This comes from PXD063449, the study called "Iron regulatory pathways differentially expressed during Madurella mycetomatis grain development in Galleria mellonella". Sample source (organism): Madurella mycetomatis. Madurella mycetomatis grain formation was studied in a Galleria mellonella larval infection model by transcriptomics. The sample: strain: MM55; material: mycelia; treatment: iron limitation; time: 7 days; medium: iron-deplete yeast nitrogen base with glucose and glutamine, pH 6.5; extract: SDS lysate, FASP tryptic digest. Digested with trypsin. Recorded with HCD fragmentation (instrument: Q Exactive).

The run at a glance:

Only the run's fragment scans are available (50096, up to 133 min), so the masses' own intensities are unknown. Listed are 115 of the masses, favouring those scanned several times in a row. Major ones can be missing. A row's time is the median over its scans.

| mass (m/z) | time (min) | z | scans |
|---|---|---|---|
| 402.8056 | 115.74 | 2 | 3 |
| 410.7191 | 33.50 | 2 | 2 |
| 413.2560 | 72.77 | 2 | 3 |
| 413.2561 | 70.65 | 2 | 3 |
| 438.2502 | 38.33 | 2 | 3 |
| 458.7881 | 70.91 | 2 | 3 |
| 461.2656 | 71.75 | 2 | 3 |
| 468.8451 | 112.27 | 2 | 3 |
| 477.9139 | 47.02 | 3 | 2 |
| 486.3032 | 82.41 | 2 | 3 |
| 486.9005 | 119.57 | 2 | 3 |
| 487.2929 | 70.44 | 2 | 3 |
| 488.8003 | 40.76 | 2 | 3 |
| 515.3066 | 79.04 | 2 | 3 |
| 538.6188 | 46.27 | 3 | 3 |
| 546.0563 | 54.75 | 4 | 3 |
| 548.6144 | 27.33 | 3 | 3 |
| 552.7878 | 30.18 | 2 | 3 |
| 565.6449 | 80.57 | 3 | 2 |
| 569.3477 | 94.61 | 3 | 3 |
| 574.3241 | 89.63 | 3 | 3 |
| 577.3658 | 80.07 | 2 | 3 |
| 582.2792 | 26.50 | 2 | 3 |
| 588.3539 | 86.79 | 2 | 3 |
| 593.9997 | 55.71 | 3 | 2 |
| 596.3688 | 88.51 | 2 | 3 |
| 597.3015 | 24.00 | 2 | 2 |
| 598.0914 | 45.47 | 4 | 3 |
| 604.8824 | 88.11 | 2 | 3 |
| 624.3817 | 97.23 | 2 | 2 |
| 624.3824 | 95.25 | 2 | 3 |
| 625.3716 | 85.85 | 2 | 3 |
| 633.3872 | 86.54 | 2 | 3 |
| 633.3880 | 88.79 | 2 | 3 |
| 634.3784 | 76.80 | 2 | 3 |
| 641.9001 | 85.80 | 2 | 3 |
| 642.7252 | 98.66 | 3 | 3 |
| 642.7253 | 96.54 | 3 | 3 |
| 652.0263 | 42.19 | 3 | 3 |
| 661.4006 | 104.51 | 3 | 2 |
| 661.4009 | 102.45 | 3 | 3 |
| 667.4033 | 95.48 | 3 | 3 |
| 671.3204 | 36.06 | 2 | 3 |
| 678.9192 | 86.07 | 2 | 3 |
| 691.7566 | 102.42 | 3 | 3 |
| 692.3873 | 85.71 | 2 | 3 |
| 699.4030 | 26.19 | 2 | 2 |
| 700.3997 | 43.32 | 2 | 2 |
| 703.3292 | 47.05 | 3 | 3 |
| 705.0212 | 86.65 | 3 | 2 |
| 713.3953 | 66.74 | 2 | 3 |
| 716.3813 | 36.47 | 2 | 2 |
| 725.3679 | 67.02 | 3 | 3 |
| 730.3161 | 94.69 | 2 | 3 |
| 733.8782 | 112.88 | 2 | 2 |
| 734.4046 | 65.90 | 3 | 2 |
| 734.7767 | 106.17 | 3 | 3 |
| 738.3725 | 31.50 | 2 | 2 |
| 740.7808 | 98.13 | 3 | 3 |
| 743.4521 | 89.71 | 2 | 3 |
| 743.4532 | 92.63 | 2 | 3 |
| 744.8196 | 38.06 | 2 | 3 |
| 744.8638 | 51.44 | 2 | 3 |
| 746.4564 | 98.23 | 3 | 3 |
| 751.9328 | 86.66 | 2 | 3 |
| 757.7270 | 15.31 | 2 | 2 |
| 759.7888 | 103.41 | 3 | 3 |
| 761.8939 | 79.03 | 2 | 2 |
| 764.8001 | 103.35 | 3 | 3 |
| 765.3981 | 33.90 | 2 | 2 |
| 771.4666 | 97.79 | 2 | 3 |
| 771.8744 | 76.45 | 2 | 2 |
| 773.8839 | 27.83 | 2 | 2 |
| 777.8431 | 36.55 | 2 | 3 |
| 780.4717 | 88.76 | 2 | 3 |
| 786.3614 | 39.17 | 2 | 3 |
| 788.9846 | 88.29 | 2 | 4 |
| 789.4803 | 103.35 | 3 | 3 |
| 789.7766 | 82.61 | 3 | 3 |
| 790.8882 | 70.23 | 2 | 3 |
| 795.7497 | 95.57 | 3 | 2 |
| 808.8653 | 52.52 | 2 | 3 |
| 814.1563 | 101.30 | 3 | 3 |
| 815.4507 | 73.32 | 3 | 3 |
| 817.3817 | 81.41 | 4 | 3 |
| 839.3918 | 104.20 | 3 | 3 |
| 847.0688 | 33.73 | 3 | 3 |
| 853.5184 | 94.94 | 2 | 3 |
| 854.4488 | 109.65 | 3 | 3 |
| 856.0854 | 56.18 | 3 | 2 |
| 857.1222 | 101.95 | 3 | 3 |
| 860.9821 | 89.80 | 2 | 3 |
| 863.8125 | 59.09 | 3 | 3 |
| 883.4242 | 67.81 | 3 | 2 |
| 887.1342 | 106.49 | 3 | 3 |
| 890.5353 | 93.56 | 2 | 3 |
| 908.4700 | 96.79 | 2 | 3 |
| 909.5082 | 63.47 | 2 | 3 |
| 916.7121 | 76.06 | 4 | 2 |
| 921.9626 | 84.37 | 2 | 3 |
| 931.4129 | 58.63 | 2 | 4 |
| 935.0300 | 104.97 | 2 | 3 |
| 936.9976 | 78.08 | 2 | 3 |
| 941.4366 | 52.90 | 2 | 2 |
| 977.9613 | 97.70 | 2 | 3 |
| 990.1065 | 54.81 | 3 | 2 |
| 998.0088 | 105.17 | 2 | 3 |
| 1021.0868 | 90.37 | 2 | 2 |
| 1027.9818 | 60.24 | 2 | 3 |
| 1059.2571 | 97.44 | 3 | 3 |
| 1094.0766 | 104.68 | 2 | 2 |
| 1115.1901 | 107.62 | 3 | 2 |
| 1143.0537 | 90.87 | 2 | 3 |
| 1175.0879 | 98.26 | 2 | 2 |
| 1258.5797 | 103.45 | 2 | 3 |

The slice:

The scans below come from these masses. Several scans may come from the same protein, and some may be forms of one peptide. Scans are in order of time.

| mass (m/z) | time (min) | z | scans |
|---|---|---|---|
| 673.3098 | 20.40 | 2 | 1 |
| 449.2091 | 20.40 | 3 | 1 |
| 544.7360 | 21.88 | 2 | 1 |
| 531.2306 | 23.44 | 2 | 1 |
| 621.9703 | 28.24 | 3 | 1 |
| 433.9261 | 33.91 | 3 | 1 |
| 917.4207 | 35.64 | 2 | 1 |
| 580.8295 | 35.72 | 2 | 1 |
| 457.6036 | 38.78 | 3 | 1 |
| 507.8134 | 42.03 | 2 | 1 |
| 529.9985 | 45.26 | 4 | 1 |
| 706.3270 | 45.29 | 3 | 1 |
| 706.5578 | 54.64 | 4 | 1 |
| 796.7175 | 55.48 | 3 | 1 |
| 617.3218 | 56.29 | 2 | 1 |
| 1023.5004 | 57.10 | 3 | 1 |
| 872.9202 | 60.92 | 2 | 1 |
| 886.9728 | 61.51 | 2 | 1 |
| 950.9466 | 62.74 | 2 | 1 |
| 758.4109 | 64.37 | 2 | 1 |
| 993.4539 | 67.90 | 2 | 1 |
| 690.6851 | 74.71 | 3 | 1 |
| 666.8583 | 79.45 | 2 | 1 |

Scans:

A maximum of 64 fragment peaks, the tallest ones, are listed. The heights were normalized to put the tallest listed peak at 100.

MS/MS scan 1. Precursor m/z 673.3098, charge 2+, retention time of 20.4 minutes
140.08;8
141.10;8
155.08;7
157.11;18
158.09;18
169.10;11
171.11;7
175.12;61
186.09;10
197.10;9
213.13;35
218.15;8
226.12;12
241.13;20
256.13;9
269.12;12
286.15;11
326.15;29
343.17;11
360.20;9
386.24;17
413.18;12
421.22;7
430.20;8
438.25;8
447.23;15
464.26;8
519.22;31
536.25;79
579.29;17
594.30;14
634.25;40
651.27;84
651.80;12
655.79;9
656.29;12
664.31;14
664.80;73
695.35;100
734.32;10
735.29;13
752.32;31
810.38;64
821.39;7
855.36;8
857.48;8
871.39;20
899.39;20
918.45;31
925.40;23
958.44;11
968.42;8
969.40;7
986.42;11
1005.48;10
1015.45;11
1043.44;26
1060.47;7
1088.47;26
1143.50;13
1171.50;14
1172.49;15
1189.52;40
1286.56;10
First choice: RTYDDTFSGQR
Probability: 0.99
Source protein: Large ribosomal subunit protein eL24-related N-terminal domain-containing protein (MMYC01_203963, A0A175W675)
Fragment ions:
140.08;8 "?"
141.10;8 "?"
155.08;7 "?"
157.11;18 "y1-H2O"
158.09;18 "y1-NH3"
169.10;11 "?"
171.11;7 "?"
175.12;61 "y1"
186.09;10 "int GQ"
197.10;9 "?"
213.13;35 "?"
218.15;8 "?"
226.12;12 "?"
241.13;20 "b2-NH3"
256.13;9 "?"
269.12;12 "?"
286.15;11 "y2-NH3"
326.15;29 "b5 2+"
343.17;11 "y3-NH3"
360.20;9 "y3"
386.24;17 "?"
413.18;12 "?"
421.22;7 "b3"
430.20;8 "y4-NH3"
438.25;8 "?"
447.23;15 "y4"
464.26;8 "?"
519.22;31 "b4-NH3"
536.25;79 "b4"
579.29;17 "?"
594.30;14 "y5"
634.25;40 "b5-NH3"
651.27;84 "b5"
651.80;12 "?"
655.79;9 "?"
656.29;12 "?"
664.31;14 "prec-H2O 2+"
664.80;73 "prec-NH3 2+"
695.35;100 "y6"
734.32;10 "b6-H2O"
735.29;13 "b6-NH3"
752.32;31 "b6"
810.38;64 "y7"
821.39;7 "?"
855.36;8 "?"
857.48;8 "?"
871.39;20 "a7"
899.39;20 "b7"
918.45;31 "?"
925.40;23 "y8"
958.44;11 "?"
968.42;8 "b8-H2O"
969.40;7 "b8-NH3"
986.42;11 "b8"
1005.48;10 "?"
1015.45;11 "a9"
1043.44;26 "b9"
1060.47;7 "?"
1088.47;26 "y9"
1143.50;13 "a10"
1171.50;14 "b10"
1172.49;15 "y10-NH3"
1189.52;40 "y10"
1286.56;10 "?"

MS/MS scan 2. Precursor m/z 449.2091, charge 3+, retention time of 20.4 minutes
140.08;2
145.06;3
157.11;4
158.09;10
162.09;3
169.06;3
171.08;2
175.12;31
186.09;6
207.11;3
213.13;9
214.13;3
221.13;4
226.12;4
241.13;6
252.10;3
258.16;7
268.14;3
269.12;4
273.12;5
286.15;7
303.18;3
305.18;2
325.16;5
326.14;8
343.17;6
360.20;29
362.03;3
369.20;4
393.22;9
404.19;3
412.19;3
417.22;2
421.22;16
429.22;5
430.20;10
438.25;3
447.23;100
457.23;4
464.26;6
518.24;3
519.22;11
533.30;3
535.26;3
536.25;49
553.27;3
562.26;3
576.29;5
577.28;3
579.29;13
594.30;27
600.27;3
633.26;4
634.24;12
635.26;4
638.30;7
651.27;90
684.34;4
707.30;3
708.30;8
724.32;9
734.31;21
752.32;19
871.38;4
Same neutral mass as scan 1, in a different charge state and at about the same time. Recurring here: that scan's b4, b5, b5 2+, b6, y1, y3, y4 and y5.
First choice: RTYDDTFSGQR
Probability: 0.99
Source protein: Large ribosomal subunit protein eL24-related N-terminal domain-containing protein (MMYC01_203963, A0A175W675)
Fragment ions:
140.08;2 "?"
145.06;3 "int SG"
157.11;4 "y1-H2O"
158.09;10 "y1-NH3"
162.09;3 "?"
169.06;3 "?"
171.08;2 "?"
175.12;31 "y1"
186.09;6 "int GQ"
207.11;3 "?"
213.13;9 "?"
214.13;3 "?"
221.13;4 "?"
226.12;4 "?"
241.13;6 "b2-NH3"
252.10;3 "?"
258.16;7 "b2"
268.14;3 "?"
269.12;4 "?"
273.12;5 "int SGQ"
286.15;7 "y2-NH3"
303.18;3 "y2"
305.18;2 "?"
325.16;5 "?"
326.14;8 "b5 2+"
343.17;6 "y3-NH3"
360.20;29 "y3"
362.03;3 "?"
369.20;4 "?"
393.22;9 "a3"
404.19;3 "b3-NH3"
412.19;3 "?"
417.22;2 "?"
421.22;16 "b3"
429.22;5 "y4-H2O"
430.20;10 "y4-NH3"
438.25;3 "?"
447.23;100 "y4"
457.23;4 "?"
464.26;6 "?"
518.24;3 "b4-H2O"
519.22;11 "b4-NH3"
533.30;3 "?"
535.26;3 "?"
536.25;49 "b4"
553.27;3 "?"
562.26;3 "?"
576.29;5 "y5-H2O"
577.28;3 "y5-NH3"
579.29;13 "?"
594.30;27 "y5"
600.27;3 "?"
633.26;4 "b5-H2O"
634.24;12 "b5-NH3"
635.26;4 "?"
638.30;7 "?"
651.27;90 "b5"
684.34;4 "?"
707.30;3 "?"
708.30;8 "?"
724.32;9 "a6"
734.31;21 "b6-H2O"
752.32;19 "b6"
871.38;4 "?"

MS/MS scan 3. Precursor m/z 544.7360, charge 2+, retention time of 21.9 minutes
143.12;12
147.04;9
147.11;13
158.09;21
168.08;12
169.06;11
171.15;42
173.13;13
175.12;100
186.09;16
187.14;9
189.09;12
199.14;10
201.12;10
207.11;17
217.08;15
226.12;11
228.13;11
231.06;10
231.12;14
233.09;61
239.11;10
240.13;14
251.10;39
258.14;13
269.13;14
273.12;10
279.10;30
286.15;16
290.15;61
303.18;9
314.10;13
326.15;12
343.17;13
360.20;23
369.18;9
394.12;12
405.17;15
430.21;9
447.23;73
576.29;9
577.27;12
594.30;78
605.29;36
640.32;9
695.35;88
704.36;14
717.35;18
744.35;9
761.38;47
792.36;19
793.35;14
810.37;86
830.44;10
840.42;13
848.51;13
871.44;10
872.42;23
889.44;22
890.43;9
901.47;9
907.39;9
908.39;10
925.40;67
Compared with scan 1, this peptide measures about 257.15 Da lighter. Recurring here: that scan's y1, y3, y4, y5, y6, y7 and y8. Moved by the same mass: that scan's b4 to 279.10 (b2 here), b5 to 394.12 (b3 here).
First choice: YDDTFSGQR
Probability: 0.99
Source protein: Large ribosomal subunit protein eL24-related N-terminal domain-containing protein (MMYC01_203963, A0A175W675)
Fragment ions:
143.12;12 "?"
147.04;9 "?"
147.11;13 "?"
158.09;21 "y1-NH3"
168.08;12 "?"
169.06;11 "?"
171.15;42 "?"
173.13;13 "?"
175.12;100 "y1"
186.09;16 "int GQ"
187.14;9 "?"
189.09;12 "int DT-CO"
199.14;10 "?"
201.12;10 "?"
207.11;17 "?"
217.08;15 "int DT"
226.12;11 "?"
228.13;11 "?"
231.06;10 "int DD"
231.12;14 "?"
233.09;61 "?"
239.11;10 "?"
240.13;14 "?"
251.10;39 "a2"
258.14;13 "?"
269.13;14 "?"
273.12;10 "int SGQ"
279.10;30 "b2"
286.15;16 "y2-NH3"
290.15;61 "?"
303.18;9 "y2"
314.10;13 "?"
326.15;12 "?"
343.17;13 "y3-NH3"
360.20;23 "y3"
369.18;9 "?"
394.12;12 "b3"
405.17;15 "?"
430.21;9 "y4-NH3"
447.23;73 "y4"
576.29;9 "y5-H2O"
577.27;12 "y5-NH3"
594.30;78 "y5"
605.29;36 "?"
640.32;9 "?"
695.35;88 "y6"
704.36;14 "?"
717.35;18 "?"
744.35;9 "?"
761.38;47 "?"
792.36;19 "y7-H2O"
793.35;14 "y7-NH3"
810.37;86 "y7"
830.44;10 "?"
840.42;13 "?"
848.51;13 "?"
871.44;10 "?"
872.42;23 "?"
889.44;22 "?"
890.43;9 "?"
901.47;9 "?"
907.39;9 "y8-H2O"
908.39;10 "?"
925.40;67 "y8"

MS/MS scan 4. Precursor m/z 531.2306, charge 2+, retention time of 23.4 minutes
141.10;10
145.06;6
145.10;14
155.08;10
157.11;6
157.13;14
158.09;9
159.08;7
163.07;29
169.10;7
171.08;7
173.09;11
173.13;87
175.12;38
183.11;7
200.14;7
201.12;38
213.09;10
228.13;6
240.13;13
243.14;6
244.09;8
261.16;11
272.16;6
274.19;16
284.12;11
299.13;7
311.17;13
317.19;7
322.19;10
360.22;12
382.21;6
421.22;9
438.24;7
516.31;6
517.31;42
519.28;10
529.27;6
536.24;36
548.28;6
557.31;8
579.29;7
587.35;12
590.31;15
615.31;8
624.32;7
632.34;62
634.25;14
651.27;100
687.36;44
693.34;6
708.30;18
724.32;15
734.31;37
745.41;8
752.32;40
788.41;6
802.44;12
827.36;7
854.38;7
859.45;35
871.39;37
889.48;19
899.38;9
Relative to scan 1, the neutral mass is about 284.16 Da lighter. The peaks in common include that scan's b3, b4, b5, b6 and b7. Shifted by that mass: that scan's y4 to 163.07 (y2 here).
First choice: RTYDDTFSG
Probability: 0.99
Source protein: Large ribosomal subunit protein eL24-related N-terminal domain-containing protein (MMYC01_203963, A0A175W675)
Fragment ions:
141.10;10 "?"
145.06;6 "y2-H2O"
145.10;14 "?"
155.08;10 "?"
157.11;6 "?"
157.13;14 "?"
158.09;9 "?"
159.08;7 "?"
163.07;29 "y2"
169.10;7 "?"
171.08;7 "?"
173.09;11 "?"
173.13;87 "?"
175.12;38 "?"
183.11;7 "?"
200.14;7 "?"
201.12;38 "?"
213.09;10 "?"
228.13;6 "?"
240.13;13 "?"
243.14;6 "?"
244.09;8 "?"
261.16;11 "?"
272.16;6 "?"
274.19;16 "?"
284.12;11 "?"
299.13;7 "?"
311.17;13 "?"
317.19;7 "?"
322.19;10 "?"
360.22;12 "?"
382.21;6 "?"
421.22;9 "b3"
438.24;7 "?"
516.31;6 "?"
517.31;42 "?"
519.28;10 "?"
529.27;6 "?"
536.24;36 "b4"
548.28;6 "?"
557.31;8 "?"
579.29;7 "?"
587.35;12 "?"
590.31;15 "?"
615.31;8 "?"
624.32;7 "?"
632.34;62 "?"
634.25;14 "b5-NH3"
651.27;100 "b5"
687.36;44 "?"
693.34;6 "?"
708.30;18 "?"
724.32;15 "a6"
734.31;37 "b6-H2O"
745.41;8 "?"
752.32;40 "b6"
788.41;6 "?"
802.44;12 "?"
827.36;7 "?"
854.38;7 "?"
859.45;35 "?"
871.39;37 "a7"
889.48;19 "?"
899.38;9 "b7"

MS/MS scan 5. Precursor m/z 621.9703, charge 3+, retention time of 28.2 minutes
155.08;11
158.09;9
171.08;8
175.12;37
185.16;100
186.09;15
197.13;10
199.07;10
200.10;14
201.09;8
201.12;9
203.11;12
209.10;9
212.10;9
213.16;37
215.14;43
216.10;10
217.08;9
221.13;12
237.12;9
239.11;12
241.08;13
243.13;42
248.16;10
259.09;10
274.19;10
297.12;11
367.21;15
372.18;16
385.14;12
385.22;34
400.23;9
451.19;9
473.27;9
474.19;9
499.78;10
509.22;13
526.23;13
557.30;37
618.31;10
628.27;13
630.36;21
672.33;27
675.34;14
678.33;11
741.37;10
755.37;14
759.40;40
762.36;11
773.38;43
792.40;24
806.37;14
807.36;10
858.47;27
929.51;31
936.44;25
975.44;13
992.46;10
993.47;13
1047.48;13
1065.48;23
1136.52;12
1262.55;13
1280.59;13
First choice: LVLEESGAEYTDTAHTK
Probability: 0.99
Source protein: Glutathione S-transferase (MMYC01_206958, A0A175VXY5)
Fragment ions:
155.08;11 "?"
158.09;9 "?"
171.08;8 "?"
175.12;37 "?"
185.16;100 "a2"
186.09;15 "?"
197.13;10 "?"
199.07;10 "?"
200.10;14 "?"
201.09;8 "?"
201.12;9 "?"
203.11;12 "?"
209.10;9 "?"
212.10;9 "?"
213.16;37 "b2"
215.14;43 "?"
216.10;10 "int SGA"
217.08;9 "?"
221.13;12 "?"
237.12;9 "?"
239.11;12 "?"
241.08;13 "?"
243.13;42 "?"
248.16;10 "y2"
259.09;10 "?"
274.19;10 "?"
297.12;11 "?"
367.21;15 "y3-H2O"
372.18;16 "?"
385.14;12 "?"
385.22;34 "y3"
400.23;9 "?"
451.19;9 "?"
473.27;9 "?"
474.19;9 "?"
499.78;10 "?"
509.22;13 "?"
526.23;13 "?"
557.30;37 "y5"
618.31;10 "?"
628.27;13 "?"
630.36;21 "?"
672.33;27 "y6"
675.34;14 "?"
678.33;11 "?"
741.37;10 "?"
755.37;14 "y7-H2O"
759.40;40 "?"
762.36;11 "?"
773.38;43 "y7"
792.40;24 "?"
806.37;14 "?"
807.36;10 "?"
858.47;27 "?"
929.51;31 "?"
936.44;25 "y8"
975.44;13 "?"
992.46;10 "?"
993.47;13 "?"
1047.48;13 "y9-H2O"
1065.48;23 "y9"
1136.52;12 "y10"
1262.55;13 "?"
1280.59;13 "?"

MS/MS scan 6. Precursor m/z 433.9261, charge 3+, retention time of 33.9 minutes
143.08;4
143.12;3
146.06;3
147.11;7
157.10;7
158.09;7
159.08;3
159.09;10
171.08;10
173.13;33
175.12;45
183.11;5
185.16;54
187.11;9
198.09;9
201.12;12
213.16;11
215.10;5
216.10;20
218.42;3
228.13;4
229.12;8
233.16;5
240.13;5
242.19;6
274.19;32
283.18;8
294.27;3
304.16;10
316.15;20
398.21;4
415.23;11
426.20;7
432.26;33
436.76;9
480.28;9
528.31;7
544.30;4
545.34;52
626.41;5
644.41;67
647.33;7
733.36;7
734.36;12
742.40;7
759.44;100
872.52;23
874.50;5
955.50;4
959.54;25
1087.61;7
First choice: IVGASLDVIKER
Probability: 0.99
Source protein: Large ribosomal subunit protein eL24-related N-terminal domain-containing protein (MMYC01_203963, A0A175W675)
Fragment ions:
143.08;4 "?"
143.12;3 "?"
146.06;3 "?"
147.11;7 "?"
157.10;7 "int VG"
158.09;7 "y1-NH3"
159.08;3 "int AS"
159.09;10 "?"
171.08;10 "?"
173.13;33 "int SL-CO"
175.12;45 "y1"
183.11;5 "int SL-H2O"
185.16;54 "a2"
187.11;9 "int DV-CO"
198.09;9 "int GAS-H2O"
201.12;12 "int SL"
213.16;11 "b2"
215.10;5 "int DV"
216.10;20 "int GAS"
218.42;3 "?"
228.13;4 "int VGA"
229.12;8 "int LD"
233.16;5 "?"
240.13;5 "?"
242.19;6 "a3"
274.19;32 "?"
283.18;8 "?"
294.27;3 "?"
304.16;10 "y2"
316.15;20 "int SLD"
398.21;4 "?"
415.23;11 "y3-NH3"
426.20;7 "?"
432.26;33 "y3"
436.76;9 "y7 2+"
480.28;9 "y8 2+"
528.31;7 "y4-NH3"
544.30;4 "y10 2+"
545.34;52 "y4"
626.41;5 "?"
644.41;67 "y5"
647.33;7 "?"
733.36;7 "?"
734.36;12 "?"
742.40;7 "y6-NH3"
759.44;100 "y6"
872.52;23 "y7"
874.50;5 "?"
955.50;4 "?"
959.54;25 "?"
1087.61;7 "y10"

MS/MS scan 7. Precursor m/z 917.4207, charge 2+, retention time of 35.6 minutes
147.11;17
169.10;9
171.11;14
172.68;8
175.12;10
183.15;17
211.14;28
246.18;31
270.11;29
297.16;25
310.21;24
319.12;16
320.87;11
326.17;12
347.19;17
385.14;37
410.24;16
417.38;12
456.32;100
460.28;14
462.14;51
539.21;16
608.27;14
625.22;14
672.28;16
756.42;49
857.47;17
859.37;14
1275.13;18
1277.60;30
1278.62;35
First choice: TPGDDAPYC[Carbamidomethyl]TPAQIAEK
Probability: 0.90
Source protein: Glutamine-dependent NAD(+) synthetase (MMYC01_206213, A0A175VWB0)
Fragment ions:
147.11;17 "y1"
169.10;9 "?"
171.11;14 "a2"
172.68;8 "?"
175.12;10 "?"
183.15;17 "?"
211.14;28 "?"
246.18;31 "?"
270.11;29 "int PGD"
297.16;25 "int PAQ"
310.21;24 "?"
319.12;16 "?"
320.87;11 "?"
326.17;12 "?"
347.19;17 "y3"
385.14;37 "int PGDD"
410.24;16 "int PAQI"
417.38;12 "?"
456.32;100 "?"
460.28;14 "y4"
462.14;51 "?"
539.21;16 "b6-H2O"
608.27;14 "?"
625.22;14 "?"
672.28;16 "?"
756.42;49 "y7"
857.47;17 "y8"
859.37;14 "?"
1275.13;18 "?"
1277.60;30 "?"
1278.62;35 "?"

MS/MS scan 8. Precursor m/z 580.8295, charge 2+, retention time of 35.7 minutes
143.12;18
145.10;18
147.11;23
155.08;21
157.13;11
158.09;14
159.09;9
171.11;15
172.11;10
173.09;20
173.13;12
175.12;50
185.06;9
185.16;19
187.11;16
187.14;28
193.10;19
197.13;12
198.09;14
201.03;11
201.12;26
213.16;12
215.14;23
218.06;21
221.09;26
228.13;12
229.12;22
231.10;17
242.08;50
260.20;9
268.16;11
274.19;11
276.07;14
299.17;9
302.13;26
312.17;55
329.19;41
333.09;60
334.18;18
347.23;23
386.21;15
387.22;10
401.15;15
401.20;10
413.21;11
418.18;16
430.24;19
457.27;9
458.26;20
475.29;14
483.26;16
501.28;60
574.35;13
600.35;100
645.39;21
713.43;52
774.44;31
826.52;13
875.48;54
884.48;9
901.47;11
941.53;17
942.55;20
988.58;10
First choice: ATITEAVQSIK
Probability: 0.99
Source protein: Cytochrome c oxidase assembly protein COX20, mitochondrial (MMYC01_208393, A0A175VVW8)
Fragment ions:
143.12;18 "?"
145.10;18 "a2"
147.11;23 "y1"
155.08;21 "b2-H2O"
157.13;11 "?"
158.09;14 "?"
159.09;9 "?"
171.11;15 "?"
172.11;10 "?"
173.09;20 "b2"
173.13;12 "?"
175.12;50 "?"
185.06;9 "?"
185.16;19 "?"
187.11;16 "?"
187.14;28 "?"
193.10;19 "?"
197.13;12 "?"
198.09;14 "?"
201.03;11 "?"
201.12;26 "?"
213.16;12 "?"
215.14;23 "?"
218.06;21 "?"
221.09;26 "?"
228.13;12 "?"
229.12;22 "?"
231.10;17 "?"
242.08;50 "?"
260.20;9 "y2"
268.16;11 "b3-H2O"
274.19;11 "?"
276.07;14 "?"
299.17;9 "int AVQ"
302.13;26 "int TEA"
312.17;55 "?"
329.19;41 "?"
333.09;60 "?"
334.18;18 "?"
347.23;23 "y3"
386.21;15 "?"
387.22;10 "b4"
401.15;15 "?"
401.20;10 "int TEAV"
413.21;11 "?"
418.18;16 "?"
430.24;19 "?"
457.27;9 "?"
458.26;20 "y4-NH3"
475.29;14 "y4"
483.26;16 "?"
501.28;60 "?"
574.35;13 "y5"
600.35;100 "?"
645.39;21 "y6"
713.43;52 "?"
774.44;31 "y7"
826.52;13 "?"
875.48;54 "y8"
884.48;9 "?"
901.47;11 "b9"
941.53;17 "?"
942.55;20 "?"
988.58;10 "y9"

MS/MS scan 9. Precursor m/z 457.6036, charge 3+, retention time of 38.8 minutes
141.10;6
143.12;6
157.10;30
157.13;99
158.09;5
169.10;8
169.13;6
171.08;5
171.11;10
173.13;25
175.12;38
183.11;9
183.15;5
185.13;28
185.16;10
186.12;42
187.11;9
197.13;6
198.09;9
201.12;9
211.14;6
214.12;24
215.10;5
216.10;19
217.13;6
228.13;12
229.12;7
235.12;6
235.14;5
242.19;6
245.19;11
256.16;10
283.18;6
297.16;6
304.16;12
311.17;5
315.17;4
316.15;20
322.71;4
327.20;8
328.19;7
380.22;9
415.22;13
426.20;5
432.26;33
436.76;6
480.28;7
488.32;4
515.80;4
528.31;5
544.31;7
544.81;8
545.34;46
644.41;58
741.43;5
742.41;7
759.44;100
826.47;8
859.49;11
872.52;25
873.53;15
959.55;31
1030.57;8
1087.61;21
Compared with scan 6, the neutral mass is about 71.03 Da heavier. The peaks in common include scan 6's y4, y5, y6, y7, y7 2+, y8 2+, y10 and y10 2+.
First choice: AIVGASLDVIKER
Probability: 0.99
Source protein: Large ribosomal subunit protein eL24-related N-terminal domain-containing protein (MMYC01_203963, A0A175W675)
Fragment ions:
141.10;6 "?"
143.12;6 "?"
157.10;30 "int VG"
157.13;99 "a2"
158.09;5 "y1-NH3"
169.10;8 "?"
169.13;6 "?"
171.08;5 "?"
171.11;10 "?"
173.13;25 "int SL-CO"
175.12;38 "y1"
183.11;9 "int SL-H2O"
183.15;5 "?"
185.13;28 "b2"
185.16;10 "?"
186.12;42 "?"
187.11;9 "int DV-CO"
197.13;6 "?"
198.09;9 "int GAS-H2O"
201.12;9 "int SL"
211.14;6 "?"
214.12;24 "?"
215.10;5 "int DV"
216.10;19 "int GAS"
217.13;6 "?"
228.13;12 "int VGA"
229.12;7 "int LD"
235.12;6 "?"
235.14;5 "?"
242.19;6 "int IK"
245.19;11 "?"
256.16;10 "?"
283.18;6 "?"
297.16;6 "?"
304.16;12 "y2"
311.17;5 "?"
315.17;4 "int VGAS"
316.15;20 "int SLD"
322.71;4 "y5 2+"
327.20;8 "?"
328.19;7 "int LDV"
380.22;9 "y6 2+"
415.22;13 "y3-NH3"
426.20;5 "?"
432.26;33 "y3"
436.76;6 "y7 2+"
480.28;7 "y8 2+"
488.32;4 "?"
515.80;4 "y9 2+"
528.31;5 "y4-NH3"
544.31;7 "y10 2+"
544.81;8 "y10 2+ isotope"
545.34;46 "y4"
644.41;58 "y5"
741.43;5 "y6-H2O"
742.41;7 "y6-NH3"
759.44;100 "y6"
826.47;8 "b9"
859.49;11 "?"
872.52;25 "y7"
873.53;15 "?"
959.55;31 "y8"
1030.57;8 "y9"
1087.61;21 "y10"

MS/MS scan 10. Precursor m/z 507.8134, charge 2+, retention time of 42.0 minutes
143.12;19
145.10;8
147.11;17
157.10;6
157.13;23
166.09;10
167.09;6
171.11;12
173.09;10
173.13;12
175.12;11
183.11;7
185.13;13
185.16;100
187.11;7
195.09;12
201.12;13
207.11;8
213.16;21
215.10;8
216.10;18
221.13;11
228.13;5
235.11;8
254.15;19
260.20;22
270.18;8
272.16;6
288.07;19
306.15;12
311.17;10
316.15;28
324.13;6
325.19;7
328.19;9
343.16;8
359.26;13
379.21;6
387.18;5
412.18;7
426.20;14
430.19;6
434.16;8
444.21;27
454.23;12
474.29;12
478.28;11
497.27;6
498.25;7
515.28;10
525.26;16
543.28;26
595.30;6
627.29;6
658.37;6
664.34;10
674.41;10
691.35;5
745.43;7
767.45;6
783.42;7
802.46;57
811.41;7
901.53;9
Relative to scan 6, this peptide measures about 285.14 Da lighter. Recurring here: scan 6's b2. Shifted by that mass: that scan's y3 to 147.11 (y1 here), y4 to 260.20 (y2 here), y5 to 359.26 (y3 here), y6 to 474.29 (y4 here), y10 to 802.46 (y8 here).
First choice: IVGASLDVIK
Probability: 0.99
Source protein: Large ribosomal subunit protein eL24-related N-terminal domain-containing protein (MMYC01_203963, A0A175W675)
Fragment ions:
143.12;19 "?"
145.10;8 "?"
147.11;17 "y1"
157.10;6 "?"
157.13;23 "?"
166.09;10 "?"
167.09;6 "?"
171.11;12 "?"
173.09;10 "?"
173.13;12 "?"
175.12;11 "?"
183.11;7 "?"
185.13;13 "?"
185.16;100 "a2"
187.11;7 "?"
195.09;12 "?"
201.12;13 "?"
207.11;8 "?"
213.16;21 "b2"
215.10;8 "?"
216.10;18 "int GAS"
221.13;11 "?"
228.13;5 "int VGA"
235.11;8 "?"
254.15;19 "int ASL-H2O"
260.20;22 "y2"
270.18;8 "b3"
272.16;6 "int ASL"
288.07;19 "?"
306.15;12 "?"
311.17;10 "?"
316.15;28 "int SLD"
324.13;6 "?"
325.19;7 "?"
328.19;9 "int LDV"
343.16;8 "?"
359.26;13 "y3"
379.21;6 "?"
387.18;5 "int ASLD"
412.18;7 "?"
426.20;14 "?"
430.19;6 "?"
434.16;8 "?"
444.21;27 "?"
454.23;12 "?"
474.29;12 "y4"
478.28;11 "?"
497.27;6 "?"
498.25;7 "?"
515.28;10 "?"
525.26;16 "?"
543.28;26 "?"
595.30;6 "?"
627.29;6 "?"
658.37;6 "?"
664.34;10 "?"
674.41;10 "y6"
691.35;5 "?"
745.43;7 "?"
767.45;6 "?"
783.42;7 "?"
802.46;57 "y8"
811.41;7 "?"
901.53;9 "y9"

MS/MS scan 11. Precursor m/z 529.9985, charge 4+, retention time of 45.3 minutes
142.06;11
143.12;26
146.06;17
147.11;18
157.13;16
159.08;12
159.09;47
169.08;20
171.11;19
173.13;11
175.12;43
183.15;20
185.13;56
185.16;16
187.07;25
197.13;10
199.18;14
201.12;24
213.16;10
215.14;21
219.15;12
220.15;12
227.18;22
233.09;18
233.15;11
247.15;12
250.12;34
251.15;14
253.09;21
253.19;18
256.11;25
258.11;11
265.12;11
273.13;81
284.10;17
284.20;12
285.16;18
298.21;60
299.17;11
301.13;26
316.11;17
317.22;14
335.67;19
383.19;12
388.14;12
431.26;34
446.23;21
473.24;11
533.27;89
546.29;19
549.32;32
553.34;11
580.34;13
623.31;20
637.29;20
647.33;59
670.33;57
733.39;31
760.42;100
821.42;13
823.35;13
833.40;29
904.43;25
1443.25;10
First choice: NYDAALHDAELAYHSAAER
Probability: 0.90
Source protein: Protein SGT1 A (MMYC01_204879, A0A175W2N7)
Fragment ions:
142.06;11 "?"
143.12;26 "?"
146.06;17 "?"
147.11;18 "?"
157.13;16 "?"
159.08;12 "?"
159.09;47 "?"
169.08;20 "?"
171.11;19 "?"
173.13;11 "?"
175.12;43 "y1"
183.15;20 "?"
185.13;56 "?"
185.16;16 "?"
187.07;25 "?"
197.13;10 "?"
199.18;14 "?"
201.12;24 "?"
213.16;10 "?"
215.14;21 "?"
219.15;12 "?"
220.15;12 "?"
227.18;22 "?"
233.09;18 "?"
233.15;11 "?"
247.15;12 "?"
250.12;34 "a2"
251.15;14 "?"
253.09;21 "?"
253.19;18 "?"
256.11;25 "?"
258.11;11 "int DAA"
265.12;11 "?"
273.13;81 "?"
284.10;17 "?"
284.20;12 "?"
285.16;18 "?"
298.21;60 "?"
299.17;11 "?"
301.13;26 "?"
316.11;17 "int DAE"
317.22;14 "?"
335.67;19 "y6 2+"
383.19;12 "?"
388.14;12 "?"
431.26;34 "?"
446.23;21 "y4"
473.24;11 "?"
533.27;89 "y5"
546.29;19 "?"
549.32;32 "?"
553.34;11 "?"
580.34;13 "?"
623.31;20 "?"
637.29;20 "?"
647.33;59 "?"
670.33;57 "y6"
733.39;31 "?"
760.42;100 "?"
821.42;13 "?"
823.35;13 "?"
833.40;29 "y7"
904.43;25 "y8"
1443.25;10 "?"
Probable co-eluting peptide: NWLTDNGLK, 2+, precursor 530.78. Ions: y1 147.11, b2 301.13, y3 317.22, y4 431.26, y5 546.29, y6 647.33, y7 760.42

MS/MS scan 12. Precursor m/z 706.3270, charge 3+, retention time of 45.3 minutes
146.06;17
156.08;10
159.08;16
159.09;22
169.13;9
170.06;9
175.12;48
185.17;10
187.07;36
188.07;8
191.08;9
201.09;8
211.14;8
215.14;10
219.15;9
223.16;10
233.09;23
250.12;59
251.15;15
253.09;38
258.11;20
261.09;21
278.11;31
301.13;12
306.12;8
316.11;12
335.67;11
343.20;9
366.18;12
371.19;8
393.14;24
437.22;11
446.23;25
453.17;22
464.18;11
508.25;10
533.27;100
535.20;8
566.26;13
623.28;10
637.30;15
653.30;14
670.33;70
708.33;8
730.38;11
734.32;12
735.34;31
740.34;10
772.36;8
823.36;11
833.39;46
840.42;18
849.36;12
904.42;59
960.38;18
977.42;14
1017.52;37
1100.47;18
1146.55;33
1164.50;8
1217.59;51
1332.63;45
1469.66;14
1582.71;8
The same neutral mass as scan 11, at another charge and at about the same time. Shared peaks include that scan's y1, y4, y5, y6, y6 2+, y7 and y8.
First choice: NYDAALHDAELAYHSAAER
Probability: 0.99
Source protein: Protein SGT1 A (MMYC01_204879, A0A175W2N7)
Fragment ions:
146.06;17 "?"
156.08;10 "?"
159.08;16 "int SA"
159.09;22 "?"
169.13;9 "?"
170.06;9 "?"
175.12;48 "y1"
185.17;10 "?"
187.07;36 "int DA"
188.07;8 "?"
191.08;9 "?"
201.09;8 "int AE"
211.14;8 "?"
215.14;10 "?"
219.15;9 "?"
223.16;10 "int LH-CO"
233.09;23 "?"
250.12;59 "a2"
251.15;15 "int LH"
253.09;38 "int HD"
258.11;20 "int DAA"
261.09;21 "b2-NH3"
278.11;31 "b2"
301.13;12 "int YH"
306.12;8 "?"
316.11;12 "?"
335.67;11 "y6 2+"
343.20;9 "?"
366.18;12 "int LHD"
371.19;8 "int DAAL"
393.14;24 "b3"
437.22;11 "int ALHD"
446.23;25 "y4"
453.17;22 "int HDAE"
464.18;11 "b4"
508.25;10 "?"
533.27;100 "y5"
535.20;8 "?"
566.26;13 "?"
623.28;10 "?"
637.30;15 "?"
653.30;14 "y6-NH3"
670.33;70 "y6"
708.33;8 "?"
730.38;11 "?"
734.32;12 "?"
735.34;31 "y13 2+"
740.34;10 "?"
772.36;8 "?"
823.36;11 "?"
833.39;46 "y7"
840.42;18 "?"
849.36;12 "?"
904.42;59 "y8"
960.38;18 "?"
977.42;14 "?"
1017.52;37 "y9"
1100.47;18 "b10"
1146.55;33 "y10"
1164.50;8 "?"
1217.59;51 "y11"
1332.63;45 "y12"
1469.66;14 "y13"
1582.71;8 "?"

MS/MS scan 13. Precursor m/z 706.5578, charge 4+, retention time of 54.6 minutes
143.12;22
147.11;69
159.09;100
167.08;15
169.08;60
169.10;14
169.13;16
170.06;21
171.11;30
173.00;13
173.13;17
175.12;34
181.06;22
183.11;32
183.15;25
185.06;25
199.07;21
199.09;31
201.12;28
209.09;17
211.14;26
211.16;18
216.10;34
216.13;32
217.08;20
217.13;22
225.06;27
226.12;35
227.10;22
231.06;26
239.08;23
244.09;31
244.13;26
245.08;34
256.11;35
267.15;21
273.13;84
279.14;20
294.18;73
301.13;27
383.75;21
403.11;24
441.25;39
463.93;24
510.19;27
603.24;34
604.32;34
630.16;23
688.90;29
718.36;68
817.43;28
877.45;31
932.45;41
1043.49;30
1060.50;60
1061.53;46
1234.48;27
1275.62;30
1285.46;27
First choice: NWDKLDDGDEDDESKQDVNYFFK selected as M+1
Probability: 0.90
Source protein: Protein SGT1 A (MMYC01_204879, A0A175W2N7)
Fragment ions:
143.12;22 "?"
147.11;69 "y1"
159.09;100 "imm(W)"
167.08;15 "?"
169.08;60 "?"
169.10;14 "?"
169.13;16 "?"
170.06;21 "?"
171.11;30 "?"
173.00;13 "?"
173.13;17 "?"
175.12;34 "?"
181.06;22 "?"
183.11;32 "?"
183.15;25 "?"
185.06;25 "?"
199.07;21 "?"
199.09;31 "?"
201.12;28 "?"
209.09;17 "?"
211.14;26 "?"
211.16;18 "?"
216.10;34 "?"
216.13;32 "?"
217.08;20 "?"
217.13;22 "?"
225.06;27 "?"
226.12;35 "?"
227.10;22 "?"
231.06;26 "?"
239.08;23 "?"
244.09;31 "?"
244.13;26 "?"
245.08;34 "?"
256.11;35 "?"
267.15;21 "?"
273.13;84 "a2"
279.14;20 "?"
294.18;73 "y2"
301.13;27 "b2"
383.75;21 "?"
403.11;24 "int DDGD"
441.25;39 "y3"
463.93;24 "?"
510.19;27 "?"
603.24;34 "?"
604.32;34 "y4"
630.16;23 "?"
688.90;29 "?"
718.36;68 "y5"
817.43;28 "y6"
877.45;31 "?"
932.45;41 "y7"
1043.49;30 "y8-NH3"
1060.50;60 "y8"
1061.53;46 "?"
1234.48;27 "?"
1275.62;30 "y10"
1285.46;27 "?"

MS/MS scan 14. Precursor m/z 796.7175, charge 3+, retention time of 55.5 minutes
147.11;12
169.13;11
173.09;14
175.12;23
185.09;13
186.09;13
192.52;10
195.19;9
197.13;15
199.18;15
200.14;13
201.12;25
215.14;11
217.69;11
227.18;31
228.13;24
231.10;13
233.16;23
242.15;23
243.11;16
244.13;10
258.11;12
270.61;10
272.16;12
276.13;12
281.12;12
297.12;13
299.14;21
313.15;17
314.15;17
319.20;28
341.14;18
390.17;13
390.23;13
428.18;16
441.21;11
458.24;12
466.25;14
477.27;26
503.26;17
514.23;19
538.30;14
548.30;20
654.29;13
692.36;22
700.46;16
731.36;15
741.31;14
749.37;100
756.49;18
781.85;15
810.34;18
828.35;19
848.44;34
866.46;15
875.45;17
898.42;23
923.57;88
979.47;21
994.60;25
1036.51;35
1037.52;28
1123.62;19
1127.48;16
First choice: QGQPDQSSPSNILGMVGGSASATAK
Probability: 0.98
Source protein: Protein SGT1 A (MMYC01_204879, A0A175W2N7)
Fragment ions:
147.11;12 "y1"
169.13;11 "?"
173.09;14 "?"
175.12;23 "?"
185.09;13 "?"
186.09;13 "b2"
192.52;10 "?"
195.19;9 "?"
197.13;15 "?"
199.18;15 "?"
200.14;13 "y2-H2O"
201.12;25 "y2-NH3"
215.14;11 "?"
217.69;11 "?"
227.18;31 "?"
228.13;24 "?"
231.10;13 "?"
233.16;23 "?"
242.15;23 "?"
243.11;16 "?"
244.13;10 "int ATA"
258.11;12 "?"
270.61;10 "?"
272.16;12 "?"
276.13;12 "?"
281.12;12 "int PSN-H2O"
297.12;13 "b3-NH3"
299.14;21 "int PSN"
313.15;17 "?"
314.15;17 "b3"
319.20;28 "y3"
341.14;18 "int QPD"
390.17;13 "?"
390.23;13 "y4"
428.18;16 "int PDQS"
441.21;11 "?"
458.24;12 "?"
466.25;14 "?"
477.27;26 "y5"
503.26;17 "?"
514.23;19 "?"
538.30;14 "?"
548.30;20 "y6"
654.29;13 "b6"
692.36;22 "y8"
700.46;16 "?"
731.36;15 "y9-H2O"
741.31;14 "b7"
749.37;100 "y9"
756.49;18 "?"
781.85;15 "?"
810.34;18 "b8-H2O"
828.35;19 "b8"
848.44;34 "y10"
866.46;15 "?"
875.45;17 "?"
898.42;23 "?"
923.57;88 "?"
979.47;21 "?"
994.60;25 "?"
1036.51;35 "y12"
1037.52;28 "?"
1123.62;19 "?"
1127.48;16 "?"

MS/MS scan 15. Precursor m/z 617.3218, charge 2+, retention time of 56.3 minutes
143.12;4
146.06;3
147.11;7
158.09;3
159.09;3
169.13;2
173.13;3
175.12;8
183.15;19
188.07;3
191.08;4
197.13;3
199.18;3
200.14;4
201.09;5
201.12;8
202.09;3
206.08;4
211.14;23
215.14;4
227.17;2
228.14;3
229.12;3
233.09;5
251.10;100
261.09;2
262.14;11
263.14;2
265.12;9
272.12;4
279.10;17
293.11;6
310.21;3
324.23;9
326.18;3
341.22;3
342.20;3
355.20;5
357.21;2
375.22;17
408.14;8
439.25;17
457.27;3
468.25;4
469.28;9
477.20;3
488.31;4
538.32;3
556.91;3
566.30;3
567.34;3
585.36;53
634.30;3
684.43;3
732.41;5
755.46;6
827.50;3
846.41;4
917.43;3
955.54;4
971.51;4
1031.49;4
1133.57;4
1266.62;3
First choice: DYEAAVPLLDK
Probability: 0.99
Source protein: Protein SGT1 A (MMYC01_204879, A0A175W2N7)
Fragment ions:
143.12;4 "?"
146.06;3 "?"
147.11;7 "y1"
158.09;3 "?"
159.09;3 "?"
169.13;2 "int VP-CO"
173.13;3 "?"
175.12;8 "?"
183.15;19 "int PL-CO"
188.07;3 "?"
191.08;4 "?"
197.13;3 "int VP"
199.18;3 "int LL-CO"
200.14;4 "?"
201.09;5 "int EA"
201.12;8 "int LD-CO"
202.09;3 "?"
206.08;4 "?"
211.14;23 "int PL"
215.14;4 "?"
227.17;2 "int LL"
228.14;3 "?"
229.12;3 "int LD"
233.09;5 "?"
251.10;100 "a2"
261.09;2 "b2-H2O"
262.14;11 "y2"
263.14;2 "?"
265.12;9 "int YE-CO"
272.12;4 "int EAA"
279.10;17 "b2"
293.11;6 "int YE"
310.21;3 "int VPL"
324.23;9 "int PLL"
326.18;3 "?"
341.22;3 "?"
342.20;3 "int LLD"
355.20;5 "?"
357.21;2 "y3-H2O"
375.22;17 "y3"
408.14;8 "b3"
439.25;17 "int PLLD"
457.27;3 "?"
468.25;4 "?"
469.28;9 "y9-H2O 2+"
477.20;3 "?"
488.31;4 "y4"
538.32;3 "?"
556.91;3 "?"
566.30;3 "?"
567.34;3 "?"
585.36;53 "y5"
634.30;3 "?"
684.43;3 "y6"
732.41;5 "?"
755.46;6 "y7"
827.50;3 "?"
846.41;4 "?"
917.43;3 "?"
955.54;4 "y9"
971.51;4 "?"
1031.49;4 "?"
1133.57;4 "?"
1266.62;3 "?"

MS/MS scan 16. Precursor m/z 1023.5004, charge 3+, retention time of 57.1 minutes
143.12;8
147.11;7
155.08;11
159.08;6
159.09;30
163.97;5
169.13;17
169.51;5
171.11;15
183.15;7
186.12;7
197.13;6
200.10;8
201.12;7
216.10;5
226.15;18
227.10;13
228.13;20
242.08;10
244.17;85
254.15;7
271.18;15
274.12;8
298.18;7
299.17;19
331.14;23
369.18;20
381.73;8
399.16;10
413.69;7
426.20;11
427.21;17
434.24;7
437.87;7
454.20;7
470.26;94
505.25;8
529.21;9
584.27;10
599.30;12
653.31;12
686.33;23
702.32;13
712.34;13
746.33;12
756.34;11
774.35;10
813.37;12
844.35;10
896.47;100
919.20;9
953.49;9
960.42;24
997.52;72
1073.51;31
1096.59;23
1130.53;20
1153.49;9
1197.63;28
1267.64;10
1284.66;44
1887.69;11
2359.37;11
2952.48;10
First choice: WGSWGKEEIGPVGDSAQSTVTPLSEPEPK
Probability: 0.99
Source protein: Protein SGT1 A (MMYC01_204879, A0A175W2N7)
Fragment ions:
143.12;8 "int IG-CO"
147.11;7 "y1"
155.08;11 "int GP"
159.08;6 "?"
159.09;30 "imm(W)"
163.97;5 "?"
169.13;17 "int PV-CO"
169.51;5 "?"
171.11;15 "int IG"
183.15;7 "?"
186.12;7 "int GK"
197.13;6 "int PV"
200.10;8 "int AQ"
201.12;7 "int TV"
216.10;5 "int QS"
226.15;18 "y2-H2O"
227.10;13 "int EP"
228.13;20 "?"
242.08;10 "?"
244.17;85 "y2"
254.15;7 "int GPV"
271.18;15 "?"
274.12;8 "int SW"
298.18;7 "int VTP"
299.17;19 "?"
331.14;23 "b3"
369.18;20 "int PVGD"
381.73;8 "?"
399.16;10 "?"
413.69;7 "?"
426.20;11 "?"
427.21;17 "int PLSE"
434.24;7 "?"
437.87;7 "?"
454.20;7 "?"
470.26;94 "y4"
505.25;8 "?"
529.21;9 "?"
584.27;10 "?"
599.30;12 "y5"
653.31;12 "int PLSEPE"
686.33;23 "y6"
702.32;13 "b6"
712.34;13 "?"
746.33;12 "?"
756.34;11 "?"
774.35;10 "?"
813.37;12 "b7-H2O"
844.35;10 "?"
896.47;100 "y8"
919.20;9 "?"
953.49;9 "?"
960.42;24 "b8"
997.52;72 "y9"
1073.51;31 "b9"
1096.59;23 "y10"
1130.53;20 "b10"
1153.49;9 "?"
1197.63;28 "y11"
1267.64;10 "y12-NH3"
1284.66;44 "y12"
1887.69;11 "?"
2359.37;11 "?"
2952.48;10 "?"

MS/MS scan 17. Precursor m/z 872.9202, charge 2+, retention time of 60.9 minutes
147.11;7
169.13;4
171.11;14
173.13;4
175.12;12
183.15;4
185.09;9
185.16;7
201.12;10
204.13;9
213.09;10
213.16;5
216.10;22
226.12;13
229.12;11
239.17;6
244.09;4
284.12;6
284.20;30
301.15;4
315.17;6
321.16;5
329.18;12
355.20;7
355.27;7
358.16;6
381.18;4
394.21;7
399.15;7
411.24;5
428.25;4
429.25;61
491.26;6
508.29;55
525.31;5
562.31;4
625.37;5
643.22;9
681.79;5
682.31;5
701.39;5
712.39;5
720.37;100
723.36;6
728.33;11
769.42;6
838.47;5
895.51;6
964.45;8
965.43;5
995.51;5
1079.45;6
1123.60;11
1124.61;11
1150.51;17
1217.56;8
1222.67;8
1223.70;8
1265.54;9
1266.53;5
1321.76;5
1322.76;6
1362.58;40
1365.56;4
First choice: LGLVPDADEDPDGLYR
Probability: 0.99
Source protein: Glutathione S-transferase (MMYC01_206958, A0A175VXY5)
Fragment ions:
147.11;7 "?"
169.13;4 "?"
171.11;14 "b2"
173.13;4 "?"
175.12;12 "y1"
183.15;4 "?"
185.09;9 "int PD-CO"
185.16;7 "int LV-CO"
201.12;10 "?"
204.13;9 "?"
213.09;10 "int PD"
213.16;5 "int LV"
216.10;22 "?"
226.12;13 "?"
229.12;11 "?"
239.17;6 "?"
244.09;4 "?"
284.12;6 "int PDA"
284.20;30 "b3"
301.15;4 "?"
315.17;6 "?"
321.16;5 "y2-NH3"
329.18;12 "?"
355.20;7 "?"
355.27;7 "?"
358.16;6 "?"
381.18;4 "?"
394.21;7 "?"
399.15;7 "int PDAD"
411.24;5 "?"
428.25;4 "?"
429.25;61 "?"
491.26;6 "y4-NH3"
508.29;55 "y4"
525.31;5 "?"
562.31;4 "?"
625.37;5 "?"
643.22;9 "int PDADED"
681.79;5 "y12 2+"
682.31;5 "?"
701.39;5 "?"
712.39;5 "?"
720.37;100 "y6"
723.36;6 "?"
728.33;11 "?"
769.42;6 "?"
838.47;5 "?"
895.51;6 "?"
964.45;8 "?"
965.43;5 "?"
995.51;5 "?"
1079.45;6 "y9"
1123.60;11 "?"
1124.61;11 "?"
1150.51;17 "y10"
1217.56;8 "?"
1222.67;8 "?"
1223.70;8 "?"
1265.54;9 "?"
1266.53;5 "?"
1321.76;5 "?"
1322.76;6 "?"
1362.58;40 "y12"
1365.56;4 "?"

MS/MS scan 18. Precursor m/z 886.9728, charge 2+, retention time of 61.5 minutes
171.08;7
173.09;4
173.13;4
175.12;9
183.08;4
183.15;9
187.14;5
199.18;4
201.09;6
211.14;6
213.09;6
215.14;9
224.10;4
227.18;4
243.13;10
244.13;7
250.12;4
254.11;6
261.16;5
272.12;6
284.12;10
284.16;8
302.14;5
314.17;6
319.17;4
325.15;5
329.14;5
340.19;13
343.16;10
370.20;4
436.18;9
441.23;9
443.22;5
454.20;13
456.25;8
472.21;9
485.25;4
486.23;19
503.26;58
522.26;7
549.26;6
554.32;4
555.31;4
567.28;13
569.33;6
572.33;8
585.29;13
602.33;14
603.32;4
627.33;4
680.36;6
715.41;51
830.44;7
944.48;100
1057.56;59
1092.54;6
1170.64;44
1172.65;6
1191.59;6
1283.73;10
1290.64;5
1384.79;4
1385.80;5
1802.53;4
First choice: EATSTLLLGGDIVPSGSR
Probability: 0.99
Source protein: Protein SGT1 A (MMYC01_204879, A0A175W2N7)
Fragment ions:
171.08;7 "?"
173.09;4 "a2"
173.13;4 "?"
175.12;9 "y1"
183.08;4 "b2-H2O"
183.15;9 "?"
187.14;5 "int TL-CO"
199.18;4 "int LL-CO"
201.09;6 "b2"
211.14;6 "?"
213.09;6 "?"
215.14;9 "int TL"
224.10;4 "?"
227.18;4 "int LL"
243.13;10 "?"
244.13;7 "?"
250.12;4 "?"
254.11;6 "?"
261.16;5 "?"
272.12;6 "?"
284.12;10 "b3-H2O"
284.16;8 "int VPS"
302.14;5 "b3"
314.17;6 "?"
319.17;4 "y3"
325.15;5 "?"
329.14;5 "int PSGS"
340.19;13 "?"
343.16;10 "int LGGD"
370.20;4 "?"
436.18;9 "?"
441.23;9 "?"
443.22;5 "?"
454.20;13 "?"
456.25;8 "?"
472.21;9 "b5-H2O"
485.25;4 "y5-H2O"
486.23;19 "y5-NH3"
503.26;58 "y5"
522.26;7 "?"
549.26;6 "?"
554.32;4 "?"
555.31;4 "?"
567.28;13 "?"
569.33;6 "?"
572.33;8 "?"
585.29;13 "b6-H2O"
602.33;14 "y6"
603.32;4 "?"
627.33;4 "?"
680.36;6 "?"
715.41;51 "y7"
830.44;7 "y8"
944.48;100 "y10"
1057.56;59 "y11"
1092.54;6 "?"
1170.64;44 "y12"
1172.65;6 "?"
1191.59;6 "?"
1283.73;10 "y13"
1290.64;5 "?"
1384.79;4 "y14"
1385.80;5 "?"
1802.53;4 "?"

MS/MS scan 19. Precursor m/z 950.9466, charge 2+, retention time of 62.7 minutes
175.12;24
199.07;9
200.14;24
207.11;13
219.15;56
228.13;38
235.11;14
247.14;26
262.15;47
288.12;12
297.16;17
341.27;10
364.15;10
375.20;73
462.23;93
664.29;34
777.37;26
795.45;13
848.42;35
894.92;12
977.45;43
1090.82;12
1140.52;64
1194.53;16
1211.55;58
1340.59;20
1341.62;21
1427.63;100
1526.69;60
First choice: FVQVSEAYEALSDAESR
Probability: 0.99
Source protein: DnaJ-related protein SCJ1 (MMYC01_201109, A0A175WDW4)
Fragment ions:
175.12;24 "y1"
199.07;9 "?"
200.14;24 "int VQ-CO"
207.11;13 "int AY-CO"
219.15;56 "a2"
228.13;38 "int VQ"
235.11;14 "int AY"
247.14;26 "b2"
262.15;47 "y2"
288.12;12 "int SEA"
297.16;17 "?"
341.27;10 "?"
364.15;10 "int EAY"
375.20;73 "b3"
462.23;93 "y4"
664.29;34 "y6"
777.37;26 "y7"
795.45;13 "?"
848.42;35 "y8"
894.92;12 "?"
977.45;43 "y9"
1090.82;12 "?"
1140.52;64 "y10"
1194.53;16 "y11-NH3"
1211.55;58 "y11"
1340.59;20 "y12"
1341.62;21 "?"
1427.63;100 "y13"
1526.69;60 "y14"

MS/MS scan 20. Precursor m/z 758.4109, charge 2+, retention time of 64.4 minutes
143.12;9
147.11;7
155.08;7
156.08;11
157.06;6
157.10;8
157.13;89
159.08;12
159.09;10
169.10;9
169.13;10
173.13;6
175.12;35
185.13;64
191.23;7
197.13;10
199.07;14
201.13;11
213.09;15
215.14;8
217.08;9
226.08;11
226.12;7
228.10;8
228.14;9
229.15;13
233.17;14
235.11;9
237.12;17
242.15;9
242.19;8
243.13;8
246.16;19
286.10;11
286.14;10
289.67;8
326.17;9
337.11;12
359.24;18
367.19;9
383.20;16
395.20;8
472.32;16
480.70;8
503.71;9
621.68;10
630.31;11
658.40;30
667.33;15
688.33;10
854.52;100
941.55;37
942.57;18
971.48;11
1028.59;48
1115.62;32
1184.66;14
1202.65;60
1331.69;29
First choice: ALESSSSPVWLLAR
Probability: 0.99
Source protein: Protein SGT1 A (MMYC01_204879, A0A175W2N7)
Fragment ions:
143.12;9 "?"
147.11;7 "?"
155.08;7 "?"
156.08;11 "?"
157.06;6 "?"
157.10;8 "?"
157.13;89 "a2"
159.08;12 "?"
159.09;10 "imm(W)"
169.10;9 "?"
169.13;10 "int PV-CO"
173.13;6 "?"
175.12;35 "y1"
185.13;64 "b2"
191.23;7 "?"
197.13;10 "int PV"
199.07;14 "int ES-H2O"
201.13;11 "?"
213.09;15 "?"
215.14;8 "int LE-CO"
217.08;9 "int ES"
226.08;11 "?"
226.12;7 "?"
228.10;8 "?"
228.14;9 "?"
229.15;13 "?"
233.17;14 "?"
235.11;9 "?"
237.12;17 "?"
242.15;9 "?"
242.19;8 "?"
243.13;8 "int LE"
246.16;19 "y2"
286.10;11 "?"
286.14;10 "?"
289.67;8 "?"
326.17;9 "?"
337.11;12 "?"
359.24;18 "y3"
367.19;9 "?"
383.20;16 "?"
395.20;8 "?"
472.32;16 "y4"
480.70;8 "?"
503.71;9 "?"
621.68;10 "?"
630.31;11 "?"
658.40;30 "y5"
667.33;15 "?"
688.33;10 "?"
854.52;100 "y7"
941.55;37 "y8"
942.57;18 "?"
971.48;11 "?"
1028.59;48 "y9"
1115.62;32 "y10"
1184.66;14 "?"
1202.65;60 "y11"
1331.69;29 "y12"

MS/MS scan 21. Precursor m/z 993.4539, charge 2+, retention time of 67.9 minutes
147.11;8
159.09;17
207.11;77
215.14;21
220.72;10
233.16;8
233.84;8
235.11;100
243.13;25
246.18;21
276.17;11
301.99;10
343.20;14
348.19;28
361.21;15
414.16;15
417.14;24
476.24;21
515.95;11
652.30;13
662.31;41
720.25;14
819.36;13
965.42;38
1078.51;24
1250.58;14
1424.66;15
First choice: SFIESN[Deamidated]GTALSTDWDDVK
Probability: 0.90
Source protein: Protein SGT1 A (MMYC01_204879, A0A175W2N7)
Fragment ions:
147.11;8 "y1"
159.09;17 "imm(W)"
207.11;77 "a2"
215.14;21 "int IE-CO"
220.72;10 "?"
233.16;8 "?"
233.84;8 "?"
235.11;100 "b2"
243.13;25 "int IE"
246.18;21 "y2"
276.17;11 "?"
301.99;10 "?"
343.20;14 "y3-H2O"
348.19;28 "b3"
361.21;15 "y3"
414.16;15 "?"
417.14;24 "int DWD"
476.24;21 "y4"
515.95;11 "?"
652.30;13 "?"
662.31;41 "y5"
720.25;14 "?"
819.36;13 "b8-H2O"
965.42;38 "y8"
1078.51;24 "y9"
1250.58;14 "y11"
1424.66;15 "?"

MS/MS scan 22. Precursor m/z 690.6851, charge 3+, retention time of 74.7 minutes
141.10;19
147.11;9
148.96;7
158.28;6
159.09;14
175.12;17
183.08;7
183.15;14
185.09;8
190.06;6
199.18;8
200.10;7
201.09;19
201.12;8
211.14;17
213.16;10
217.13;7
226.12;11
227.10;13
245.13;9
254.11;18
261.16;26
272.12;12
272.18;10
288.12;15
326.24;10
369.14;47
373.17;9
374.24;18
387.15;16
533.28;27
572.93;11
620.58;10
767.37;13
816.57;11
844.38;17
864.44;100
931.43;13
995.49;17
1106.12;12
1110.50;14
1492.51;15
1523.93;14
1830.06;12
First choice: unidentified

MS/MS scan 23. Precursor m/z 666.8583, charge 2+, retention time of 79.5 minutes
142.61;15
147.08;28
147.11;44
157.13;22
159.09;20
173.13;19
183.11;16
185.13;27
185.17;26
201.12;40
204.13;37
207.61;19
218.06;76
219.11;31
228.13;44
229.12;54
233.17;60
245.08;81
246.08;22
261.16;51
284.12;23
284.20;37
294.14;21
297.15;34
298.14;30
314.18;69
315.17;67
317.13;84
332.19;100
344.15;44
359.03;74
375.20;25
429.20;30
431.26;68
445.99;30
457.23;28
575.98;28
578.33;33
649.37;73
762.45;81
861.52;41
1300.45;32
First choice: GGIDEVIAFVQGK
Probability: 0.99
Source protein: Glutathione S-transferase (MMYC01_206958, A0A175VXY5)
Fragment ions:
142.61;15 "?"
147.08;28 "?"
147.11;44 "y1"
157.13;22 "?"
159.09;20 "?"
173.13;19 "?"
183.11;16 "?"
185.13;27 "?"
185.17;26 "?"
201.12;40 "?"
204.13;37 "y2"
207.61;19 "?"
218.06;76 "?"
219.11;31 "?"
228.13;44 "b3"
229.12;54 "?"
233.17;60 "?"
245.08;81 "?"
246.08;22 "?"
261.16;51 "?"
284.12;23 "?"
284.20;37 "int VIA"
294.14;21 "?"
297.15;34 "?"
298.14;30 "?"
314.18;69 "y3-H2O"
315.17;67 "y3-NH3"
317.13;84 "?"
332.19;100 "y3"
344.15;44 "int DEV"
359.03;74 "?"
375.20;25 "int FVQ"
429.20;30 "?"
431.26;68 "y4"
445.99;30 "?"
457.23;28 "int IDEV"
575.98;28 "?"
578.33;33 "y5"
649.37;73 "y6"
762.45;81 "y7"
861.52;41 "y8"
1300.45;32 "?"

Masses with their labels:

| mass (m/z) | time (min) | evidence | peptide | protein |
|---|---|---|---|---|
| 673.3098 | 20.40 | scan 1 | RTYDDTFSGQR | Large ribosomal subunit protein eL24-related N-terminal domain-containing protein (A0A175W675) |
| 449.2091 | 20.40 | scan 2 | RTYDDTFSGQR | Large ribosomal subunit protein eL24-related N-terminal domain-containing protein (A0A175W675) |
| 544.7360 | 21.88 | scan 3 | YDDTFSGQR | Large ribosomal subunit protein eL24-related N-terminal domain-containing protein (A0A175W675) |
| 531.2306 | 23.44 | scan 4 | RTYDDTFSG | Large ribosomal subunit protein eL24-related N-terminal domain-containing protein (A0A175W675) |
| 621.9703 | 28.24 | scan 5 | LVLEESGAEYTDTAHTK | Glutathione S-transferase (A0A175VXY5) |
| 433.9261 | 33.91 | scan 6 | IVGASLDVIKER | Large ribosomal subunit protein eL24-related N-terminal domain-containing protein (A0A175W675) |
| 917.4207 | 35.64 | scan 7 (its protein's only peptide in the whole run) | TPGDDAPYC[Carbamidomethyl]TPAQIAEK | Glutamine-dependent NAD(+) synthetase (A0A175VWB0) (rests on one peptide) |
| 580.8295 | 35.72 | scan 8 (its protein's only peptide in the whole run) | ATITEAVQSIK | Cytochrome c oxidase assembly protein COX20, mitochondrial (A0A175VVW8) (rests on one peptide) |
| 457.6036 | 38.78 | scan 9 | AIVGASLDVIKER | Large ribosomal subunit protein eL24-related N-terminal domain-containing protein (A0A175W675) |
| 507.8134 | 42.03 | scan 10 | IVGASLDVIK | Large ribosomal subunit protein eL24-related N-terminal domain-containing protein (A0A175W675) |
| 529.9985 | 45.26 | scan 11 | NYDAALHDAELAYHSAAER | Protein SGT1 A (A0A175W2N7) |
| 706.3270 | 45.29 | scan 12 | NYDAALHDAELAYHSAAER | Protein SGT1 A (A0A175W2N7) |
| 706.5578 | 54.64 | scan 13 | NWDKLDDGDEDDESKQDVNYFFK selected as M+1 | Protein SGT1 A (A0A175W2N7) |
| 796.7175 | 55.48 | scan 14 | QGQPDQSSPSNILGMVGGSASATAK | Protein SGT1 A (A0A175W2N7) |
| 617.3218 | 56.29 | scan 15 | DYEAAVPLLDK | Protein SGT1 A (A0A175W2N7) |
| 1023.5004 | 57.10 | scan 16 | WGSWGKEEIGPVGDSAQSTVTPLSEPEPK | Protein SGT1 A (A0A175W2N7) |
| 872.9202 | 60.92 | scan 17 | LGLVPDADEDPDGLYR | Glutathione S-transferase (A0A175VXY5) |
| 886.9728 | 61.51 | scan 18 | EATSTLLLGGDIVPSGSR | Protein SGT1 A (A0A175W2N7) |
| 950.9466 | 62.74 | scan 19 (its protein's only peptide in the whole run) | FVQVSEAYEALSDAESR | DnaJ-related protein SCJ1 (A0A175WDW4) (rests on one peptide) |
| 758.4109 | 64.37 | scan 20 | ALESSSSPVWLLAR | Protein SGT1 A (A0A175W2N7) |
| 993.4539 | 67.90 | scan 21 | SFIESN[Deamidated]GTALSTDWDDVK | Protein SGT1 A (A0A175W2N7) |
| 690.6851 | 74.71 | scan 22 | unlabelled | - |
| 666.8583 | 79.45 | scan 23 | GGIDEVIAFVQGK | Glutathione S-transferase (A0A175VXY5) |

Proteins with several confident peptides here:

- Scans 1, 2, 3, 4, 6, 9 and 10: 6 peptides of Large ribosomal subunit protein eL24-related N-terminal domain-containing protein (MMYC01_203963, A0A175W675). These scans cover residues 2-12 and 81-93 of its 159 residues.
- Scans 5, 17 and 23: 3 peptides of Glutathione S-transferase (MMYC01_206958, A0A175VXY5). These scans cover residues 35-64 and 101-116 of its 265 residues.
- Scans 11, 12, 13, 14, 15, 16, 18, 20 and 21: 8 peptides of Protein SGT1 A (MMYC01_204879, A0A175W2N7). These scans cover residues 18-42, 51-69, 142-166, 316-333, 354-382, 415-437 and 454-471 of its 490 residues.